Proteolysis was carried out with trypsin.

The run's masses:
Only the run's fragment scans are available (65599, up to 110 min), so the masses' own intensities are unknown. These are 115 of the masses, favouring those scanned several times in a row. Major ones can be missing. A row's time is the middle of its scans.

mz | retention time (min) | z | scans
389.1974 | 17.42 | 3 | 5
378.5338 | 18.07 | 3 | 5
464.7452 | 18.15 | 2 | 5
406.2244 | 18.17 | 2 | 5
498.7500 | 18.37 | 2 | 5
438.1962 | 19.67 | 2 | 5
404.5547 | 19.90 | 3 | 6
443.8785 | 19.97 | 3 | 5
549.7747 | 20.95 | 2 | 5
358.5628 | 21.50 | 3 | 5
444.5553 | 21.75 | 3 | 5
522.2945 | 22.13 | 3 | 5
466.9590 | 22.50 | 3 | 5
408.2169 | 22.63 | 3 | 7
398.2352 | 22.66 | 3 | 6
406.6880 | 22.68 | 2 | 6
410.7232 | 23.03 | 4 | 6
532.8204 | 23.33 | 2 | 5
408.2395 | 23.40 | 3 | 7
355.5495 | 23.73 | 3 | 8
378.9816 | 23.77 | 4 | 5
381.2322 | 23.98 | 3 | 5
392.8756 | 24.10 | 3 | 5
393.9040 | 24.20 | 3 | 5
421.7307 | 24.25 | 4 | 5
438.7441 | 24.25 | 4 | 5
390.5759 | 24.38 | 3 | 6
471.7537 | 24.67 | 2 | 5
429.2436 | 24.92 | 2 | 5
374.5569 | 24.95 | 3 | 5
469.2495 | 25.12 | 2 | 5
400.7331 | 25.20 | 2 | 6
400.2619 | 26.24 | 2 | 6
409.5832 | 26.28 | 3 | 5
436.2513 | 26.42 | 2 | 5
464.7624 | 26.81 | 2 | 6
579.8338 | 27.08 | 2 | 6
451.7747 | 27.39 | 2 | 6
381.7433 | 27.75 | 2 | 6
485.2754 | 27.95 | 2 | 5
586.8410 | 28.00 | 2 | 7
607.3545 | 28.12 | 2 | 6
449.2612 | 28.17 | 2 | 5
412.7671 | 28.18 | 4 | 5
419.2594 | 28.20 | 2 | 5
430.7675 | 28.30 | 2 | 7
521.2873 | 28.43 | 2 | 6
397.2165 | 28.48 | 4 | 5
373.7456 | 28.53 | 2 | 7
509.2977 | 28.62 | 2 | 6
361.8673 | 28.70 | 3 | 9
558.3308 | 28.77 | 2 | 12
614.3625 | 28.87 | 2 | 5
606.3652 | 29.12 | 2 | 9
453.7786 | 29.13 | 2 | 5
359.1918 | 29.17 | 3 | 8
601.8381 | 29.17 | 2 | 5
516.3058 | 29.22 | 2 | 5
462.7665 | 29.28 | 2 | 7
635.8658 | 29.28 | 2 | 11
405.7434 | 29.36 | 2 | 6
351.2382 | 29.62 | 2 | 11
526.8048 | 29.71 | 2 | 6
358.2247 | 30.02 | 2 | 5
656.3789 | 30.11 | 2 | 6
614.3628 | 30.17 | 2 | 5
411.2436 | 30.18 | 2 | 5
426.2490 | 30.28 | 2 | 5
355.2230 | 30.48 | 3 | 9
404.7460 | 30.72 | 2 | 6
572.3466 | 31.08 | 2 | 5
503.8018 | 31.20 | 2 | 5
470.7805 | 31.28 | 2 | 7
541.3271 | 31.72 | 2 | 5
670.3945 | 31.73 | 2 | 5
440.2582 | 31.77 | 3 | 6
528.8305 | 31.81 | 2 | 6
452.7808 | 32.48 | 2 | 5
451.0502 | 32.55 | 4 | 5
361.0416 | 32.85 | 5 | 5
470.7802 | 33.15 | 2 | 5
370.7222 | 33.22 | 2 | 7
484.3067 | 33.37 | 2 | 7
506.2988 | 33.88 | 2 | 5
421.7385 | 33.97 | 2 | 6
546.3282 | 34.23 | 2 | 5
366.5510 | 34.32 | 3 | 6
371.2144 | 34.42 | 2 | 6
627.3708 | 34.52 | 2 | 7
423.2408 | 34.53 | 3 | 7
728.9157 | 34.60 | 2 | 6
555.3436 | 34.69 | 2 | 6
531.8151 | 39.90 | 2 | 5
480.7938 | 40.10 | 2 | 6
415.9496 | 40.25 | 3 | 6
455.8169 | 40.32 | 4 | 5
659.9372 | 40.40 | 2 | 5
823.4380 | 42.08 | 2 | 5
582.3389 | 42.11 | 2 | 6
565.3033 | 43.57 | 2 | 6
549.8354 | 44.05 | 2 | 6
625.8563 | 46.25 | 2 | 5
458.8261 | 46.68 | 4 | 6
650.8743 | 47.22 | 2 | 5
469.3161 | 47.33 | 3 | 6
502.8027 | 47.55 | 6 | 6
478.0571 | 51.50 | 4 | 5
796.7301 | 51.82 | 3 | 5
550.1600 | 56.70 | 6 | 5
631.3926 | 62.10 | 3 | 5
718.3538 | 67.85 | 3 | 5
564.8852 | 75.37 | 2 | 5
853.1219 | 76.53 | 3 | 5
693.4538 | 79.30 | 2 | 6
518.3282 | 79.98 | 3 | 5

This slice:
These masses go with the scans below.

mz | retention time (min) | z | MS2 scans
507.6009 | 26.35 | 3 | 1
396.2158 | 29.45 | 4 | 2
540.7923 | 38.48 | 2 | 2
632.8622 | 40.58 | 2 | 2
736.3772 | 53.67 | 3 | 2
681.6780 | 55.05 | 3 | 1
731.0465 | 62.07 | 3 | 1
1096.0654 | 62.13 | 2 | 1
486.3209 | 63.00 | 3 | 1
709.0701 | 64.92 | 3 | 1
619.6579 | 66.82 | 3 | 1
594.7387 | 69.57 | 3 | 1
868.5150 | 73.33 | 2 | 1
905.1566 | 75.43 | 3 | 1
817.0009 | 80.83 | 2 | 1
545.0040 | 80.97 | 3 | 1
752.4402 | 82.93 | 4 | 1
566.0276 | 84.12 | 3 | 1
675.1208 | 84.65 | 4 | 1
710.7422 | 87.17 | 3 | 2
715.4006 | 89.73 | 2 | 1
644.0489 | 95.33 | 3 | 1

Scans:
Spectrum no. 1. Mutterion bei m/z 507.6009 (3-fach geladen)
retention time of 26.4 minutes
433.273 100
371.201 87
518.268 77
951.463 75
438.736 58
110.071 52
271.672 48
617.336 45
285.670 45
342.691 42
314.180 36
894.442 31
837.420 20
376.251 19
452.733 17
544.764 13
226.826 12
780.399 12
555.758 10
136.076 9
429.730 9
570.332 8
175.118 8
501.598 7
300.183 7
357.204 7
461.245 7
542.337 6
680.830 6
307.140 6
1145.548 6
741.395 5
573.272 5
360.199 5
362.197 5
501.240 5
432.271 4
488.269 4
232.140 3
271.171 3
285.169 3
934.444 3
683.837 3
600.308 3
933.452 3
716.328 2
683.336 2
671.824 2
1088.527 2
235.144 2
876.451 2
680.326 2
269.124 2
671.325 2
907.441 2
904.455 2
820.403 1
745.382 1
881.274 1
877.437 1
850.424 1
Peak annotations:
175.118  y1 +R
232.140  y2 +G
360.199  y3 +Q
461.245  y4 +T
518.268  y5 +G
617.336  y6 +V
780.399  y7 +Y
837.420  y8 +G
894.442  y9 +G
951.463  y10 +G
1088.527  y11 +H
544.764  y11²⁺
1145.548  y12 +G
573.272  y12²⁺
376.251  b1 +(+304.21)-A
433.273  b2 +G
570.332  b3 +H
285.670  b3²⁺
314.180  b4²⁺ +G
342.691  b5²⁺ +G
741.395  b6 +G
371.201  b6²⁺
904.455  b7 +Y
452.733  b7²⁺
501.240  y5-NH3
600.308  y6-NH3
933.452  y10-H2O
934.444  y10-NH3
362.197  b6-H2O²⁺
542.337  a3
501.598  parent-H2O³⁺
110.071  immonium H
136.076  immonium Y
Likeliest peptide: (+304.21)-AGHGGGYVGTQGR
Certainty: confident
Alternatives: none

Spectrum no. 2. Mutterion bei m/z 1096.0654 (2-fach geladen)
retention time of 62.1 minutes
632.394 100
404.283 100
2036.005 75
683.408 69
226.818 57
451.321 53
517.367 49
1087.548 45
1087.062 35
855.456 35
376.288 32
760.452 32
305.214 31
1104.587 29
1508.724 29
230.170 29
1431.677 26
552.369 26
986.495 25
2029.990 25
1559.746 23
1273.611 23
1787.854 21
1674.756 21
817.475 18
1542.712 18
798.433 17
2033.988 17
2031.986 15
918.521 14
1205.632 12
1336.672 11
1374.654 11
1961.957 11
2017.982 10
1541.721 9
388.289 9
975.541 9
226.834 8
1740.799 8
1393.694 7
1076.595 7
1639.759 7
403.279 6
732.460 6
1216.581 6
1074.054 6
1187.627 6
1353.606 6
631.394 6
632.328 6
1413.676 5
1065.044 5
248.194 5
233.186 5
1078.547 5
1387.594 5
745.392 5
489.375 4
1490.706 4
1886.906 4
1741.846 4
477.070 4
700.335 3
Peak annotations:
451.321  y1 +K(+304.21)
552.369  y2 +T
683.408  y3 +M
798.433  y4 +D
855.456  y5 +G
986.495  y6 +M
1087.548  y7 +T
1216.581  y8 +E
1273.611  y9 +G
1374.654  y10 +T
1431.677  y11 +G
1559.746  y12 +Q
1674.756  y13 +D
1787.854  y14 +I
404.283  b1 +(+304.21)-V
517.367  b2 +I
632.394  b3 +D
760.452  b4 +Q
817.475  b5 +G
918.521  b6 +T
975.541  b7 +G
1104.587  b8 +E
1205.632  b9 +T
1336.672  b10 +M
1393.694  b11 +G
1508.724  b12 +D
1639.759  b13 +M
1740.799  b14 +T
1413.676  y11-H2O
1541.721  y12-H2O
1542.712  y12-NH3
1187.627  b9-H2O
1490.706  b12-H2O
376.288  a1
489.375  a2
732.460  a4
1076.595  a8
1087.062  parent-H2O²⁺
305.214  tag ion
Likeliest peptide: (+304.21)-VIDQGTGETMGDMTK(+304.21)
Certainty: confident
Alternatives: none

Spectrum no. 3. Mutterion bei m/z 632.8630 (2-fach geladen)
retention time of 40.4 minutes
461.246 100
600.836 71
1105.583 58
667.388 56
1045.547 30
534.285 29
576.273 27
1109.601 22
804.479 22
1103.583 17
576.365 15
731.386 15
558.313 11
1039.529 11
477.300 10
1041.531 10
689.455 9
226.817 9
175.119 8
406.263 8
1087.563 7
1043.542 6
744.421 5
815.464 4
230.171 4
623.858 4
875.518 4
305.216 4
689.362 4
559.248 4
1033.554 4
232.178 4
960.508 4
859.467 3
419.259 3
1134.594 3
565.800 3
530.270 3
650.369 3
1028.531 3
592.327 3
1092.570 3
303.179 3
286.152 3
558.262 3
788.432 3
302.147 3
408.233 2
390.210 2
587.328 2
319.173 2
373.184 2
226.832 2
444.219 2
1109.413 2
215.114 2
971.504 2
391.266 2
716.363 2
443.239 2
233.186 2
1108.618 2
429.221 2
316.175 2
Peak annotations:
175.119  y1 +R
303.179  y2 +Q
390.210  y3 +S
461.246  y4 +A
576.273  y5 +D
689.362  y6 +L
576.365  b3 +(+304.21)-LAS
689.455  b4 +L
804.479  b5 +D
875.518  b6 +A
286.152  y2-NH3
373.184  y3-NH3
443.239  y4-H2O
444.219  y4-NH3
558.262  y5-H2O
559.248  y5-NH3
623.858  parent-H2O²⁺
305.216  tag ion
Likeliest peptide: (+304.21)-LASLDASQR
Certainty: leaning
Alternatives: none

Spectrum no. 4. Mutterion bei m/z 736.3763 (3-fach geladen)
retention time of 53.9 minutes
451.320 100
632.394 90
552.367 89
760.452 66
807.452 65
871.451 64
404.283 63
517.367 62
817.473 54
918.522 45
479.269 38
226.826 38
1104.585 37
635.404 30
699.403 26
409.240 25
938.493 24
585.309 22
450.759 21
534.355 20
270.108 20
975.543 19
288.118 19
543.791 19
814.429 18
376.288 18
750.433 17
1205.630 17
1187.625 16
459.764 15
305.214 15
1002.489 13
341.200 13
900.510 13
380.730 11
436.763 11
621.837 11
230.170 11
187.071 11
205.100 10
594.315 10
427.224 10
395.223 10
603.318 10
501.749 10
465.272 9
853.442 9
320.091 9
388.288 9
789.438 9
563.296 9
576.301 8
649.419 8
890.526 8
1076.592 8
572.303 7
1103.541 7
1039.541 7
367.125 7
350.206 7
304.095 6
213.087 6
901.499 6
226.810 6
Compared with scan 2, the neutral mass is about 15.99 Da heavier. Recurring here: scan 2's b4, b5, b6, b7, b8, b9, y1 and y2. Shifted by that mass: scan 2's y3 to 699.403, y4 to 814.429, y5 to 871.451, y6 to 1002.489, y7 to 1103.541.
Peak annotations:
451.320  y1 +K(+304.21)
552.367  y2 +T
699.403  y3 +M(+15.99)
350.206  y3²⁺
814.429  y4 +D
871.451  y5 +G
1002.489  y6 +M
501.749  y6²⁺
1103.541  y7 +T
404.283  b1 +(+304.21)-V
517.367  b2 +I
632.394  b3 +D
760.452  b4 +Q
817.473  b5 +G
918.522  b6 +T
975.543  b7 +G
1104.585  b8 +E
1205.630  b9 +T
534.355  y2-H2O
635.404  y3-CH4SO
341.200  y3-H2O²⁺
750.433  y4-CH4SO
807.452  y5-CH4SO
853.442  y5-H2O
427.224  y5-H2O²⁺
938.493  y6-CH4SO
1039.541  y7-CH4SO
900.510  b6-H2O
901.499  b6-NH3
1187.625  b9-H2O
376.288  a1
890.526  a6
1076.592  a8
187.071  internal GE
270.108  internal TGE-H2O
288.118  internal TGE
304.095  internal MGD
320.091  internal GDM(+15.99)
305.214  tag ion
Likeliest peptide: (+304.21)-VIDQGTGETMGDM(+15.99)TK(+304.21)
Certainty: confident
Alternatives: none

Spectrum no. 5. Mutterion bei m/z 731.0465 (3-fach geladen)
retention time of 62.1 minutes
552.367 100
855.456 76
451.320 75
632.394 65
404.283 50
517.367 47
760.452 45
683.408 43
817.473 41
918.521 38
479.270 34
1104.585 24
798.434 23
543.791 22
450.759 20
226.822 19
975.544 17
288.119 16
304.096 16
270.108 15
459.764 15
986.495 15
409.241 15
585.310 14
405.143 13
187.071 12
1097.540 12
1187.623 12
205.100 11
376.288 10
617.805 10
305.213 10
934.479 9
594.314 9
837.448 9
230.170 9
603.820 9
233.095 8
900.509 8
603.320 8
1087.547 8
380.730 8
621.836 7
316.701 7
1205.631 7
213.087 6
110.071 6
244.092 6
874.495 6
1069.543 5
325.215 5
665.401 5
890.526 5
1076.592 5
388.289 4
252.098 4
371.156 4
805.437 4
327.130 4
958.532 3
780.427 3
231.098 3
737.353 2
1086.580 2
Same neutral mass as scan 2, at another charge and at about the same time. Recurring here: scan 2's b9, y1, y2, y3, y4, y5, y6 and y7.
Peak annotations:
451.320  y1 +K(+304.21)
552.367  y2 +T
683.408  y3 +M
798.434  y4 +D
855.456  y5 +G
986.495  y6 +M
1087.547  y7 +T
404.283  b1 +(+304.21)-V
517.367  b2 +I
632.394  b3 +D
760.452  b4 +Q
817.473  b5 +G
918.521  b6 +T
975.544  b7 +G
1104.585  b8 +E
1205.631  b9 +T
665.401  y3-H2O
780.427  y4-H2O
837.448  y5-H2O
1069.543  y7-H2O
900.509  b6-H2O
1086.580  b8-H2O
1187.623  b9-H2O
376.288  a1
890.526  a6
1076.592  a8
187.071  internal GE
205.100  internal TM-CO
213.087  internal ET-H2O
231.098  internal ET
233.095  internal TM
244.092  internal DQ
270.108  internal TGE-H2O
288.119  internal TGE
304.096  internal MGD
405.143  internal TMGD
305.213  tag ion
Likeliest peptide: (+304.21)-VIDQGTGETMGDMTK(+304.21)
Certainty: confident
Alternatives: none

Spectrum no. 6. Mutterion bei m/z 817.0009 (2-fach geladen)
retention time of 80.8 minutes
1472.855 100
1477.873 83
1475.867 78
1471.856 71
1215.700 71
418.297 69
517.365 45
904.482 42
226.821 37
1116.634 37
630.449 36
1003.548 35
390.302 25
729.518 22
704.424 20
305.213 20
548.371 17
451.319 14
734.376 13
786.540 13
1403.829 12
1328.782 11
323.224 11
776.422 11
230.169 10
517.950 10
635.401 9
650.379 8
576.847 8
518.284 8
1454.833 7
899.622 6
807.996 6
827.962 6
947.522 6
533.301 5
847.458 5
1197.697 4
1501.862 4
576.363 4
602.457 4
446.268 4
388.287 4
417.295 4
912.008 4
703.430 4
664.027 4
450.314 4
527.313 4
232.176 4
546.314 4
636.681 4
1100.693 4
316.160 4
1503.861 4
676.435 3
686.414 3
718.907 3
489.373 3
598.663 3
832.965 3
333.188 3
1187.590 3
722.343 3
Peak annotations:
333.188  y3 +GTR
446.268  y4 +L
533.301  y5 +S
734.376  y8 +GGS
847.458  y9 +L
904.482  y10 +G
1003.548  y11 +V
1116.634  y12 +I
1215.700  y13 +V
418.297  b1 +(+304.21)-I
517.365  b2 +V
630.449  b3 +I
729.518  b4 +V
786.540  b5 +G
899.622  b6 +L
1100.693  b9 +GGS
316.160  y3-NH3
1197.697  y13-H2O
390.302  a1
489.373  a2
602.457  a3
807.996  parent-H2O²⁺
305.213  tag ion
Likeliest peptide: (+304.21)-IVIVGLGGSSLGTR
Certainty: confident
Alternatives: none

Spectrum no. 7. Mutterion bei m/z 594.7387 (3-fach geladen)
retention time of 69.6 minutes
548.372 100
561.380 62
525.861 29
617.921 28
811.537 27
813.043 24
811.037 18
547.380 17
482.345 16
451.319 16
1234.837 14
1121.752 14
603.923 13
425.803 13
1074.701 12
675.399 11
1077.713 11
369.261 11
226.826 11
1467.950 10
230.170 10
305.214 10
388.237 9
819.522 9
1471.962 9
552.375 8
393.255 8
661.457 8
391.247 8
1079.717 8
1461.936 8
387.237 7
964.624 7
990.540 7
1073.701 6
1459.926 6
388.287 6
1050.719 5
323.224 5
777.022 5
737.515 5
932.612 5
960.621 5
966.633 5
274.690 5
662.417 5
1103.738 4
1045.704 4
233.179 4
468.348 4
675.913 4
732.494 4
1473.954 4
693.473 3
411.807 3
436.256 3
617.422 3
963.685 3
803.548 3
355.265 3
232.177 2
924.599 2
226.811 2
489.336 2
Peak annotations:
451.319  y1 +K(+304.21)
548.372  y2 +P
274.690  y2²⁺
661.457  y3 +I
732.494  y4 +A
819.522  y5 +S
932.612  y6 +L
737.515  b1 +(+304.21)-K(+304.21)
369.261  b1²⁺
425.803  b2²⁺ +L
963.685  b3 +L
482.345  b3²⁺
1050.719  b4 +S
525.861  b4²⁺
1121.752  b5 +A
561.380  b5²⁺
1234.837  b6 +I
617.921  b6²⁺
1103.738  b5-H2O
552.375  b5-H2O²⁺
305.214  tag ion
Likeliest peptide: (+304.21)-K(+304.21)LLSAIPK(+304.21)
Certainty: confident
Alternatives: none

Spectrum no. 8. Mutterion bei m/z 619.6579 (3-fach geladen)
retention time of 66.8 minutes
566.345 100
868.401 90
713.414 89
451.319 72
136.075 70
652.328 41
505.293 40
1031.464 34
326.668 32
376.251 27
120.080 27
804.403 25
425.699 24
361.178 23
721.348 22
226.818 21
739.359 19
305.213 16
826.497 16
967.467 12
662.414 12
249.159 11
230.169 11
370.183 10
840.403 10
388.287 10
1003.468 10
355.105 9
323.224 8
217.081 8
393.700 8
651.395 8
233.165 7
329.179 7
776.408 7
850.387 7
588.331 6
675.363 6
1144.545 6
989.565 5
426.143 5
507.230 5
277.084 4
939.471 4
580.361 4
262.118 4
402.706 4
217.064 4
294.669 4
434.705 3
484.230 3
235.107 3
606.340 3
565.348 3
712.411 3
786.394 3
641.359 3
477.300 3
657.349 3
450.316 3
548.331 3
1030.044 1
Peak annotations:
451.319  y1 +K(+304.21)
566.345  y2 +D
713.414  y3 +F
826.497  y4 +L
989.565  y5 +Y
376.251  b1 +(+304.21)-A
505.293  b2 +E
652.328  b3 +M(+15.99)
739.359  b4 +S
868.401  b5 +E
1031.464  b6 +Y
1144.545  b7 +L
548.331  y2-H2O
588.331  b3-CH4SO
675.363  b4-CH4SO
721.348  b4-H2O
804.403  b5-CH4SO
850.387  b5-H2O
967.467  b6-CH4SO
477.300  a2
840.403  a5
1003.468  a6
217.081  internal SE
277.084  internal EM(+15.99)
120.080  immonium F
136.075  immonium Y
305.213  tag ion
Likeliest peptide: (+304.21)-AEM(+15.99)SEYLFDK(+304.21)
Certainty: confident
Alternatives: none

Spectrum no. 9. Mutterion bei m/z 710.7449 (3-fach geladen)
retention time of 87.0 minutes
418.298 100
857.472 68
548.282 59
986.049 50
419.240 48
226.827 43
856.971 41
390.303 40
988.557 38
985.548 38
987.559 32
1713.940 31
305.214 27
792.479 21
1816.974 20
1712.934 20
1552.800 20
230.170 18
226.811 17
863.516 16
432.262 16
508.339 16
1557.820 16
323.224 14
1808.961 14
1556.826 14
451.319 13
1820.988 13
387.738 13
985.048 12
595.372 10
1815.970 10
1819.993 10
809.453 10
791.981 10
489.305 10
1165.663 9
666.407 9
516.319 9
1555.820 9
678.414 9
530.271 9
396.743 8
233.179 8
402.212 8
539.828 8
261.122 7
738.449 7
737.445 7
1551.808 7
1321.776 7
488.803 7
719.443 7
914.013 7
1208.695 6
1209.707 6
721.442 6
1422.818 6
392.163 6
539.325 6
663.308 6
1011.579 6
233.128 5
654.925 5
Peak annotations:
419.240  y3 +PFR
548.282  y4 +E
663.308  y5 +D
1208.695  y7 +LK(+304.21)
1321.776  y8 +L
1712.934  y11 +PYM
856.971  y11²⁺
418.298  b1 +(+304.21)-L
678.414  b3 +PY
809.453  b4 +M
791.981  b8²⁺
402.212  y3-NH3
530.271  y4-H2O
390.303  a1
392.163  internal PYM
305.214  tag ion
857.472  y11²⁺ M+1
1209.707  y7 M+1
1713.940  y11 M+1
Likeliest peptide: (+304.21)-LPYMLLK(+304.21)DEPFR
Certainty: confident
Alternatives: none
Further peaks fit a co-eluting peptide: (+304.21)-TTLTAAITTTLAASGK(+304.21), 3+, precursor 710.43. Ions: y1 451.319, y2 508.339, y3 595.372, y4 666.407, b4 721.442, y5 737.445, b5 792.479, b6 863.516

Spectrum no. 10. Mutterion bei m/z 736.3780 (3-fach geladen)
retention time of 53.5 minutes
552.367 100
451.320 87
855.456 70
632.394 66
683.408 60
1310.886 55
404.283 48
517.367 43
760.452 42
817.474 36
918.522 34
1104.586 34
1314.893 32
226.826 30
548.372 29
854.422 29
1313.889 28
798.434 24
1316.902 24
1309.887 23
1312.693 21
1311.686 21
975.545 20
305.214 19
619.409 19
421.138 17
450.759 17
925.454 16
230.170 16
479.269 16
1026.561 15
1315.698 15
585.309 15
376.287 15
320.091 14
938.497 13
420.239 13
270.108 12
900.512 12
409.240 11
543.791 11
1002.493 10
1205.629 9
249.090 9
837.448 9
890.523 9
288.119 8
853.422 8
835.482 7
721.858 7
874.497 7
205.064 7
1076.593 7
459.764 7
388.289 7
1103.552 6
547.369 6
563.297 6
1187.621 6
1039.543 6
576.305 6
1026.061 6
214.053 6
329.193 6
Same precursor as scan 4 and at about the same time. A modification may sit on another residue here, which would move the fragments between the two sites. Recurring here: that scan's b5, b6, b7, b8, b9, y1, y2 and y6.
Peak annotations:
451.320  y1 +K(+304.21)
552.367  y2 +T
683.408  y3 +M
798.434  y4 +D
855.456  y5 +G
1002.493  y6 +M(+15.99)
404.283  b1 +(+304.21)-V
517.367  b2 +I
632.394  b3 +D
760.452  b4 +Q
817.474  b5 +G
918.522  b6 +T
975.545  b7 +G
1104.586  b8 +E
1205.629  b9 +T
837.448  y5-H2O
938.497  y6-CH4SO
1039.543  y7-CH4SO
900.512  b6-H2O
1187.621  b9-H2O
376.287  a1
890.523  a6
1076.593  a8
205.064  internal M(+15.99)G
249.090  internal TM(+15.99)
270.108  internal TGE-H2O
288.119  internal TGE
320.091  internal M(+15.99)GD
421.138  internal TM(+15.99)GD
305.214  tag ion
Likeliest peptide: (+304.21)-VIDQGTGETM(+15.99)GDMTK(+304.21)
Certainty: confident
Alternatives: none
Further peaks fit a co-eluting peptide: (+304.21)-DAFTDAPK(+304.21), 2+, precursor 736.92. Ions: y2 548.372, y3 619.409, y5 835.482, b5 854.422, b6 925.454

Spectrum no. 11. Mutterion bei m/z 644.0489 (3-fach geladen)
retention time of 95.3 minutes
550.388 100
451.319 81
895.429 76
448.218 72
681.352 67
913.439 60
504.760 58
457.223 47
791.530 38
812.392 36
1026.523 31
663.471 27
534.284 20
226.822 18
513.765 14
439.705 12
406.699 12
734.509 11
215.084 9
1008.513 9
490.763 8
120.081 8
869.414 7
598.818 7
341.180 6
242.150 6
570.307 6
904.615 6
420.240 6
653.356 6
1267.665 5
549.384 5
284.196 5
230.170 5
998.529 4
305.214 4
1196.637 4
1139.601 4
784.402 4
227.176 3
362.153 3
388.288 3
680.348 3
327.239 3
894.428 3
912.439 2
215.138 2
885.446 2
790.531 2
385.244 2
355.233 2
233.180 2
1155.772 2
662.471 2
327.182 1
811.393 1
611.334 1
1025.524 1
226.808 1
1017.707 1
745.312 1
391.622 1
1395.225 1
Peak annotations:
451.319  y1 +K(+304.21)
550.388  y2 +V
663.471  y3 +I
734.509  y4 +A
791.530  y5 +G
904.615  y6 +L
1017.707  y7 +L
420.240  b1 +(+304.21)-D
534.284  b2 +N
681.352  b3 +F
812.392  b4 +M
913.439  b5 +T
1026.523  b6 +L
1139.601  b7 +L
1196.637  b8 +G
1267.665  b9 +A
895.429  b5-H2O
1008.513  b6-H2O
653.356  a3
784.402  a4
885.446  a5
998.529  a6
215.138  internal TL
227.176  internal LL
242.150  internal LGA
284.196  internal LLG
355.233  internal LLGA
385.244  internal TLLG
120.081  immonium F
305.214  tag ion
Likeliest peptide: (+304.21)-DNFMTLLGAIVK(+304.21)
Certainty: confident
Alternatives: none

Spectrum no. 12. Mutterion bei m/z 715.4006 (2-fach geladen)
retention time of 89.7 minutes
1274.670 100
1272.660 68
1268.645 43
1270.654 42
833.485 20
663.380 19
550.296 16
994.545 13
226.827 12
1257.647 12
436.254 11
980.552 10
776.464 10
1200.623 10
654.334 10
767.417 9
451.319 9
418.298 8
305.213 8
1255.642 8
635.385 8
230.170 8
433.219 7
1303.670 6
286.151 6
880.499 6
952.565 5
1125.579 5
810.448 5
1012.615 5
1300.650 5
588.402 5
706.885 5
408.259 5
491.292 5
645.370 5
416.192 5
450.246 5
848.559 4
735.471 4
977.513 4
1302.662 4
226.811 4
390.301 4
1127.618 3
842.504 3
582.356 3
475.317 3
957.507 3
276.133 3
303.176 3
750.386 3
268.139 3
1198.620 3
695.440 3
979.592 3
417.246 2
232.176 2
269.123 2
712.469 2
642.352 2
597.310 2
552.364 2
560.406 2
Peak annotations:
303.176  y2 +QR
450.246  y3 +F
597.310  y4 +F
654.334  y5 +G
767.417  y6 +L
880.499  y7 +I
994.545  y8 +N
436.254  b1 +(+304.21)-M
550.296  b2 +N
663.380  b3 +I
776.464  b4 +L
833.485  b5 +G
980.552  b6 +F
1127.618  b7 +F
286.151  y2-NH3
433.219  y3-NH3
750.386  y6-NH3
977.513  y8-NH3
645.370  b3-H2O
408.259  a1
635.385  a3
706.885  parent-NH3²⁺
305.213  tag ion
Likeliest peptide: (+304.21)-MNILGFFQR
Certainty: confident
Alternatives: none

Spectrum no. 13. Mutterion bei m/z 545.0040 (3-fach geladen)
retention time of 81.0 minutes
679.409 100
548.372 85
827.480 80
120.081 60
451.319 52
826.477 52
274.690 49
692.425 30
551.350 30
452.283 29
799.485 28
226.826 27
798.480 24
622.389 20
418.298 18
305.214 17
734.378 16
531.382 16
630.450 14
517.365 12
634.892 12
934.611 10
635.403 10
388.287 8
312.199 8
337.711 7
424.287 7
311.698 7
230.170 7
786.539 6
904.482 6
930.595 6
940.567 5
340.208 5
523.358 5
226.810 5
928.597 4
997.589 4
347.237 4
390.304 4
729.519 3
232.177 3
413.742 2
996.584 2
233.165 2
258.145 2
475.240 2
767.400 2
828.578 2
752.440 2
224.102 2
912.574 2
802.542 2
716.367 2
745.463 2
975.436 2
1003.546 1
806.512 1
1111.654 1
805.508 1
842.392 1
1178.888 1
The same neutral mass as scan 6, at another charge and at about the same time. Recurring here: that scan's b1, b2, b3, b4, b5, y8, y10 and y11.
Peak annotations:
734.378  y8
904.482  y10 +GL
1003.546  y11 +V
418.298  b1 +(+304.21)-I
517.365  b2 +V
630.450  b3 +I
729.519  b4 +V
786.539  b5 +G
716.367  y8-H2O
390.304  a1
305.214  tag ion
Likeliest peptide: (+304.21)-IVIVGLGGSSLGTR
Certainty: fairly confident
Alternatives: none

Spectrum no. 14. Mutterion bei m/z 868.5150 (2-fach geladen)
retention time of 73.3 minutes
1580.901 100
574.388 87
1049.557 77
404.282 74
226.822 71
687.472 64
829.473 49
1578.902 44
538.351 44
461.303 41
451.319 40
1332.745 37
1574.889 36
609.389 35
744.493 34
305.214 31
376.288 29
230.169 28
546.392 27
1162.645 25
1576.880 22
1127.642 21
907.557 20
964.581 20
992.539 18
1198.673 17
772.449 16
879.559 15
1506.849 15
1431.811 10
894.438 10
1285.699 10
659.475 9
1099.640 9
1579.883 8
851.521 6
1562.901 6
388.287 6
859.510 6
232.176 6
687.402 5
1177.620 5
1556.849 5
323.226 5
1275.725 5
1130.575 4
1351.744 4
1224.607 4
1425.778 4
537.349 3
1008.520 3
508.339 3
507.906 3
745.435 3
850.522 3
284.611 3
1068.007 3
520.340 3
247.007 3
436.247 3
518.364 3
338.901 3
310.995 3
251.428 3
Peak annotations:
451.319  y1 +K(+304.21)
538.351  y2 +S
609.389  y3 +A
772.449  y4 +Y
829.473  y5 +G
992.539  y6 +Y
1049.557  y7 +G
1162.645  y8 +I
1275.725  y9 +L
1332.745  y10 +G
404.282  b1 +(+304.21)-V
461.303  b2 +G
574.388  b3 +L
687.472  b4 +I
744.493  b5 +G
907.557  b6 +Y
964.581  b7 +G
1127.642  b8 +Y
1198.673  b9 +A
1285.699  b10 +S
520.340  y2-H2O
376.288  a1
546.392  a3
659.475  a4
879.559  a6
1099.640  a8
859.510  parent-H2O²⁺
305.214  tag ion
Likeliest peptide: (+304.21)-VGLIGYGYASK(+304.21)
Certainty: confident
Alternatives: none

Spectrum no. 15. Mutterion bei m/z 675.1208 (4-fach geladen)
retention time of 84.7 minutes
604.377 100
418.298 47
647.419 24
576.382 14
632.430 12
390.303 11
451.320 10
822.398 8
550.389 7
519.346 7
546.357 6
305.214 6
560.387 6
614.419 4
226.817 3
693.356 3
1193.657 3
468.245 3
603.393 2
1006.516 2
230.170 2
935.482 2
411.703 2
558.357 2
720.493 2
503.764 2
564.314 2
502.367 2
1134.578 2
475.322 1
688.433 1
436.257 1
Peak annotations:
451.320  y1 +K(+304.21)
550.389  y2 +V
720.493  y4 +GL
436.257  b1 +(+304.21)-M
564.314  b2 +Q
693.356  b3 +E
822.398  b4 +E
935.482  b5 +I
1006.516  b6 +A
1134.578  b7 +Q
305.214  tag ion
Likeliest peptide: (+304.21)-MQEEIAQLEVTGESGAGLVK(+304.21)
Certainty: fairly confident
Alternatives: none

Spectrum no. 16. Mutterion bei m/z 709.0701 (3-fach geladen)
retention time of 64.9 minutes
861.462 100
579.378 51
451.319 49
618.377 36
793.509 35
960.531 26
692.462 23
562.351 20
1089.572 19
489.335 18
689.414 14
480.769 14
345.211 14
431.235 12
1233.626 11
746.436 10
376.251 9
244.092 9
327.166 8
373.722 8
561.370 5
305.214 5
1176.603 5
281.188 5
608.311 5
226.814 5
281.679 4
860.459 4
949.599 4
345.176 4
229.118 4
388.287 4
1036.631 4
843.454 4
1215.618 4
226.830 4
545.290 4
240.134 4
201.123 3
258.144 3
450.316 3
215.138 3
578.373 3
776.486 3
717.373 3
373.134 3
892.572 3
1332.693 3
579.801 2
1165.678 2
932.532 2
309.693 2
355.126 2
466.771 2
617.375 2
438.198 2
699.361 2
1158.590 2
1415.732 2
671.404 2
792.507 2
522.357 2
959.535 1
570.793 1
Peak annotations:
451.319  y1 +K(+304.21)
579.378  y2 +Q
692.462  y3 +L
793.509  y4 +T
892.572  y5 +V
949.599  y6 +G
1036.631  y7 +S
1165.678  y8 +E
376.251  b1 +(+304.21)-A
489.335  b2 +I
618.377  b3 +E
689.414  b4 +A
746.436  b5 +G
861.462  b6 +D
960.531  b7 +V
1089.572  b8 +E
1176.603  b9 +S
1233.626  b10 +G
1332.693  b11 +V
561.370  y2-H2O
562.351  y2-NH3
281.679  y2-NH3²⁺
776.486  y4-NH3
671.404  b4-H2O
843.454  b6-H2O
1158.590  b9-H2O
1215.618  b10-H2O
1415.732  b12-H2O
932.532  a7
201.123  internal VT
215.138  internal TL
229.118  internal VE
240.134  internal GVT-H2O
244.092  internal AGD
258.144  internal GVT
345.176  internal SGVT
373.134  internal EAGD
305.214  tag ion
Likeliest peptide: (+304.21)-AIEAGDVESGVTLQK(+304.21)
Certainty: confident
Alternatives: none

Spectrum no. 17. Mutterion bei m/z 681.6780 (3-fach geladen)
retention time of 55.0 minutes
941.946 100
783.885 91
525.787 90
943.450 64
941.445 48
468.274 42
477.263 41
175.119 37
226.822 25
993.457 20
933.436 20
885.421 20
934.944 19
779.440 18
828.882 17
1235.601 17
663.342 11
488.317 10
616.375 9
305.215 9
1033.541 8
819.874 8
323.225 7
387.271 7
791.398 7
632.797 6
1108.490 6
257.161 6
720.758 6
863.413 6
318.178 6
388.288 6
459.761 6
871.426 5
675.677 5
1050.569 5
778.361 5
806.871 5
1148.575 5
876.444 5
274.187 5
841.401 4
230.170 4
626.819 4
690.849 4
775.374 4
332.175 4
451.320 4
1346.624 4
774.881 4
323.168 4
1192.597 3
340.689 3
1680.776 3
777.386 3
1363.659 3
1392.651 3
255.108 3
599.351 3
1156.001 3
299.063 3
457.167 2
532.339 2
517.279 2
Peak annotations:
175.119  y1 +R
274.187  y2 +V
387.271  y3 +L
488.317  y4 +T
616.375  y5 +Q
779.440  y6 +Y
468.274  y7²⁺ +R
1050.569  y8 +D
525.787  y8²⁺
626.819  y10²⁺ +SD
690.849  y11²⁺ +Q
783.885  y12²⁺ +W
841.401  y13²⁺ +D
477.263  b2 +(+304.21)-GD
663.342  b3 +W
791.398  b4 +Q
993.457  b6 +SD
1108.490  b7 +D
632.797  b8²⁺ +R
778.361  b10²⁺ +YQ
828.882  b11²⁺ +T
885.421  b12²⁺ +L
257.161  y2-NH3
599.351  y5-NH3
459.761  y7-NH3²⁺
1033.541  y8-NH3
517.279  y8-NH3²⁺
1148.575  y9-NH3
1235.601  y10-NH3
1363.659  y11-NH3
774.881  y12-H2O²⁺
775.374  y12-NH3²⁺
819.874  b11-H2O²⁺
675.677  parent-H2O³⁺
305.215  tag ion
Likeliest peptide: (+304.21)-GDWQSDDRYQTLVR
Certainty: confident
Alternatives: none

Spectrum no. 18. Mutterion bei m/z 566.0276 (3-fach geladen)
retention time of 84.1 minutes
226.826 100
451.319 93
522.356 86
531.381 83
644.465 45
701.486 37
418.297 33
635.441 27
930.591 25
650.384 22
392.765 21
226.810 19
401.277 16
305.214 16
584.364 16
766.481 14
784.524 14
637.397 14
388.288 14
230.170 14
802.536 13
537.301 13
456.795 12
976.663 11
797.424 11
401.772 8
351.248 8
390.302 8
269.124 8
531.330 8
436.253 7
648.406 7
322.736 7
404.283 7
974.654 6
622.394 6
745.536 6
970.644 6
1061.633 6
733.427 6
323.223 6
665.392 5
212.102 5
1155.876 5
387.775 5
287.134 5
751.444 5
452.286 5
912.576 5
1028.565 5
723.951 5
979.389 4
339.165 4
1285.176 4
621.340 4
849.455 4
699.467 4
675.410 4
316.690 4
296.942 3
Peak annotations:
451.319  y1 +K(+304.21)
522.356  y2 +A
635.441  y3 +L
766.481  y4 +M
418.297  b1 +(+304.21)-I
531.381  b2 +L
644.465  b3 +I
701.486  b4 +G
802.536  b5 +T
930.591  b6 +Q
1061.633  b7 +M
784.524  b5-H2O
912.576  b6-H2O
390.302  a1
269.124  internal GTQ-H2O
287.134  internal GTQ
305.214  tag ion
Likeliest peptide: (+304.21)-ILIGTQMLAK(+304.21)
Certainty: confident
Alternatives: none

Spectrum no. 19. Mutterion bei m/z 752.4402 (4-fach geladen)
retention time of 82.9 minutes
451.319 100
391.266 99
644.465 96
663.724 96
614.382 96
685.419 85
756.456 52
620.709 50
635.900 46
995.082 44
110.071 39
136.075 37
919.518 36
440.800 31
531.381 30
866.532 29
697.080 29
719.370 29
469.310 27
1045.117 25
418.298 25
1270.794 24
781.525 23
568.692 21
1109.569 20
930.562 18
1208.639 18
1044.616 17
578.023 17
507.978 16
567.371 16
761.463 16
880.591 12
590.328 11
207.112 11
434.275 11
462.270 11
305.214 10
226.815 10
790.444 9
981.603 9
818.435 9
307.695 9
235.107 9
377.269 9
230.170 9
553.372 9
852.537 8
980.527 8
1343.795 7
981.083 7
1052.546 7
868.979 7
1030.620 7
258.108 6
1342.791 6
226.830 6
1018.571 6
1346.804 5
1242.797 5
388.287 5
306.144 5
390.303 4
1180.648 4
Peak annotations:
451.319  y1 +K(+304.21)
614.382  y2 +Y
307.695  y2²⁺
685.419  y3 +A
756.456  y4 +A
919.518  y5 +Y
868.979  y13²⁺
418.298  b1 +(+304.21)-L
531.381  b2 +I
644.465  b3 +L
781.525  b4 +H
391.266  b4²⁺
880.591  b5 +V
440.800  b5²⁺
469.310  b6²⁺ +G
567.371  b8²⁺ +PV
1270.794  b9 +H
635.900  b9²⁺
761.463  b12²⁺ +PPG
507.978  b12³⁺
866.532  b14²⁺ +PI
578.023  b14³⁺
930.562  b15²⁺ +Q
620.709  b15³⁺
995.082  b16²⁺ +E
663.724  b16³⁺
1044.616  b17²⁺ +V
390.303  a1
1242.797  a9
207.112  internal YA-CO
235.107  internal YA
258.108  internal QE
306.144  internal YAA
462.270  internal PPGPI
590.328  internal PPGPIQ
110.071  immonium H
136.075  immonium Y
305.214  tag ion
1045.117  b17²⁺ M+1
Likeliest peptide: (+304.21)-LILHVGPVHPPGPIQEVYAAYK(+304.21)
Certainty: confident
Alternatives: none

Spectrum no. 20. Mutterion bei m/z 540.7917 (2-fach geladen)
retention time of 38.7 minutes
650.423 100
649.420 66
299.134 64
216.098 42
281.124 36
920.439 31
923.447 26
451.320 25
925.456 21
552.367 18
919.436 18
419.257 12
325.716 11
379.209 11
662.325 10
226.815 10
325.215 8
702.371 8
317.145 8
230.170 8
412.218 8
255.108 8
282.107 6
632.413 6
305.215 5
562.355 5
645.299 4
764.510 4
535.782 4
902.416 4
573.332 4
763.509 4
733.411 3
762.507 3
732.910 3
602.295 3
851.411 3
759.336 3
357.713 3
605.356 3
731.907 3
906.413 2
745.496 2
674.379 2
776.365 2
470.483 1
Peak annotations: none made
Likeliest peptide: not identified

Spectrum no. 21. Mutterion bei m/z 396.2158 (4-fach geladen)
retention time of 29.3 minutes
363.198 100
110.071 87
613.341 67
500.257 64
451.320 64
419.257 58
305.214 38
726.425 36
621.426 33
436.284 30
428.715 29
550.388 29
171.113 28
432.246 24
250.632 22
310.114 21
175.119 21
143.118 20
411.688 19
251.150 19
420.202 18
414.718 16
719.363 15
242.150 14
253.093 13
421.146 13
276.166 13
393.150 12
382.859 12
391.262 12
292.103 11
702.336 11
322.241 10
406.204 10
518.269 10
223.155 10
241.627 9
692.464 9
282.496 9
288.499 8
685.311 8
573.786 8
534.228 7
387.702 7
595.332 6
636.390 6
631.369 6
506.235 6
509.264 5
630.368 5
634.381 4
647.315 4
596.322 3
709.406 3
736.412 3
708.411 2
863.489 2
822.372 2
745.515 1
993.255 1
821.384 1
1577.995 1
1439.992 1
Peak annotations:
175.119  y1 +R
276.166  y2 +T
363.198  y3 +S
500.257  y4 +H
250.632  y4²⁺
613.341  y5 +L
726.425  y6 +L
863.489  y7 +H
432.246  y7²⁺
288.499  y7³⁺
518.269  y9²⁺ +GD
419.257  b1 +(+304.21)-N
719.363  b4 +QGD
428.715  b5²⁺ +H
241.627  y4-H2O²⁺
595.332  y5-H2O
708.411  y6-H2O
509.264  y9-H2O²⁺
573.786  y10-NH3²⁺
702.336  b4-NH3
420.202  b5-NH3²⁺
391.262  a1
223.155  internal HL-CO
251.150  internal HL
253.093  internal DH
310.114  internal GDH
110.071  immonium H
305.214  tag ion
Likeliest peptide: (+304.21)-NQGDHLLHSTR
Certainty: confident
Alternatives: none

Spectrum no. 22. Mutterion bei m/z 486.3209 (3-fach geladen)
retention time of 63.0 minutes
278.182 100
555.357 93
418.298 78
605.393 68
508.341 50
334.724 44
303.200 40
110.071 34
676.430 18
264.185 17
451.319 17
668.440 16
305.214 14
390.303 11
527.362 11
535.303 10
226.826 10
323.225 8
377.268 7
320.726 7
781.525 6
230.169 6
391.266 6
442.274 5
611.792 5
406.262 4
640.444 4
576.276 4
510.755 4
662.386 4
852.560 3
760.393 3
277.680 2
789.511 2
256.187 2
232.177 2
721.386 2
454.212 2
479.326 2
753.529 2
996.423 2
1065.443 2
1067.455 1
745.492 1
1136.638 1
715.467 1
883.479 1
Peak annotations:
451.319  y1 +K(+304.21)
508.341  y2 +G
605.393  y3 +P
303.200  y3²⁺
676.430  y4 +A
789.511  y5 +L
418.298  b1 +(+304.21)-I
555.357  b2 +H
278.182  b2²⁺
668.440  b3 +L
334.724  b3²⁺
781.525  b4 +L
391.266  b4²⁺
852.560  b5 +A
390.303  a1
527.362  a2
640.444  a3
753.529  a4
110.071  immonium H
305.214  tag ion
Likeliest peptide: (+304.21)-IHLLAPGK(+304.21)
Certainty: confident
Alternatives: none

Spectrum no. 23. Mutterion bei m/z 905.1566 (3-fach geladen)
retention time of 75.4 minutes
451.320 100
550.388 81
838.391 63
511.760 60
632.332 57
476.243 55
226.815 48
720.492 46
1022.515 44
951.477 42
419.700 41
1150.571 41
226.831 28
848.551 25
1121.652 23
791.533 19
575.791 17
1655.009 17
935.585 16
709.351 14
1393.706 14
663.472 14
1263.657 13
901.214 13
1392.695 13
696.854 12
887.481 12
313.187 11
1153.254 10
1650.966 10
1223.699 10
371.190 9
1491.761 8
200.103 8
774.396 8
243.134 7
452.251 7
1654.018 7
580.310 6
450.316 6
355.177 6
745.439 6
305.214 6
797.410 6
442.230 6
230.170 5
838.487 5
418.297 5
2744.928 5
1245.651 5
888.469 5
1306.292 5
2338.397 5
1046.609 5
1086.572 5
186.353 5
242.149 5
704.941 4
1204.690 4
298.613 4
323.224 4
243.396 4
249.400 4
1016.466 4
Against scan 15, the neutral mass is about 15.99 Da heavier. Recurring here: that scan's y1, y2 and y4. Moved by the same mass: scan 15's b1 to 452.251, b2 to 580.310, b3 to 709.351, b4 to 838.391, b5 to 951.477.
Peak annotations:
451.320  y1 +K(+304.21)
550.388  y2 +V
663.472  y3 +L
720.492  y4 +G
791.533  y5 +A
848.551  y6 +G
935.585  y7 +S
1121.652  y9 +GE
452.251  b1 +(+304.21)-M(+15.99)
580.310  b2 +Q
709.351  b3 +E
838.391  b4 +E
951.477  b5 +I
1022.515  b6 +A
1150.571  b7 +Q
1263.657  b8 +L
1392.695  b9 +E
1491.761  b10 +V
1046.609  y8-H2O
1204.690  y10-H2O
774.396  b4-CH4SO
887.481  b5-CH4SO
1086.572  b7-CH4SO
1245.651  b8-H2O
200.103  internal AQ
242.149  internal QL
243.134  internal EI
313.187  internal IAQ
371.190  internal QLE
442.230  internal EIAQ
305.214  tag ion
1393.706  b9 M+1
Likeliest peptide: (+304.21)-M(+15.99)QEEIAQLEVTGESGAGLVK(+304.21)
Certainty: confident
Alternatives: none

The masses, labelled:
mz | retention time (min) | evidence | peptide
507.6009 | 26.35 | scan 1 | (+304.21)-AGHGGGYVGTQGR
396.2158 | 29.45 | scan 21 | (+304.21)-NQGDHLLHSTR
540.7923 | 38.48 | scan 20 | not assigned
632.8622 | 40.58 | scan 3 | (+304.21)-LASLDASQR (uncertain)
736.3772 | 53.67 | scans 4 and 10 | (+304.21)-VIDQGTGETMGDM(+15.99)TK(+304.21)
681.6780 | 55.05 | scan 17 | (+304.21)-GDWQSDDRYQTLVR
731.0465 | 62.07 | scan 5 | (+304.21)-VIDQGTGETMGDMTK(+304.21)
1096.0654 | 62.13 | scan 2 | (+304.21)-VIDQGTGETMGDMTK(+304.21)
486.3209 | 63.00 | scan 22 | (+304.21)-IHLLAPGK(+304.21)
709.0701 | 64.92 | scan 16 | (+304.21)-AIEAGDVESGVTLQK(+304.21)
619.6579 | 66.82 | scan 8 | (+304.21)-AEM(+15.99)SEYLFDK(+304.21)
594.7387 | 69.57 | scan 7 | (+304.21)-K(+304.21)LLSAIPK(+304.21)
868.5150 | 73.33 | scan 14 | (+304.21)-VGLIGYGYASK(+304.21)
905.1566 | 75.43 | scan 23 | (+304.21)-M(+15.99)QEEIAQLEVTGESGAGLVK(+304.21)
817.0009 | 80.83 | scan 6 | (+304.21)-IVIVGLGGSSLGTR
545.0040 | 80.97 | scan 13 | (+304.21)-IVIVGLGGSSLGTR
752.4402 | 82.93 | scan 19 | (+304.21)-LILHVGPVHPPGPIQEVYAAYK(+304.21)
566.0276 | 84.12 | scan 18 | (+304.21)-ILIGTQMLAK(+304.21)
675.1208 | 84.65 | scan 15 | (+304.21)-MQEEIAQLEVTGESGAGLVK(+304.21)
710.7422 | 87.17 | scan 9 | (+304.21)-LPYMLLK(+304.21)DEPFR
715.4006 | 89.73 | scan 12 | (+304.21)-MNILGFFQR
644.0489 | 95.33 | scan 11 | (+304.21)-DNFMTLLGAIVK(+304.21)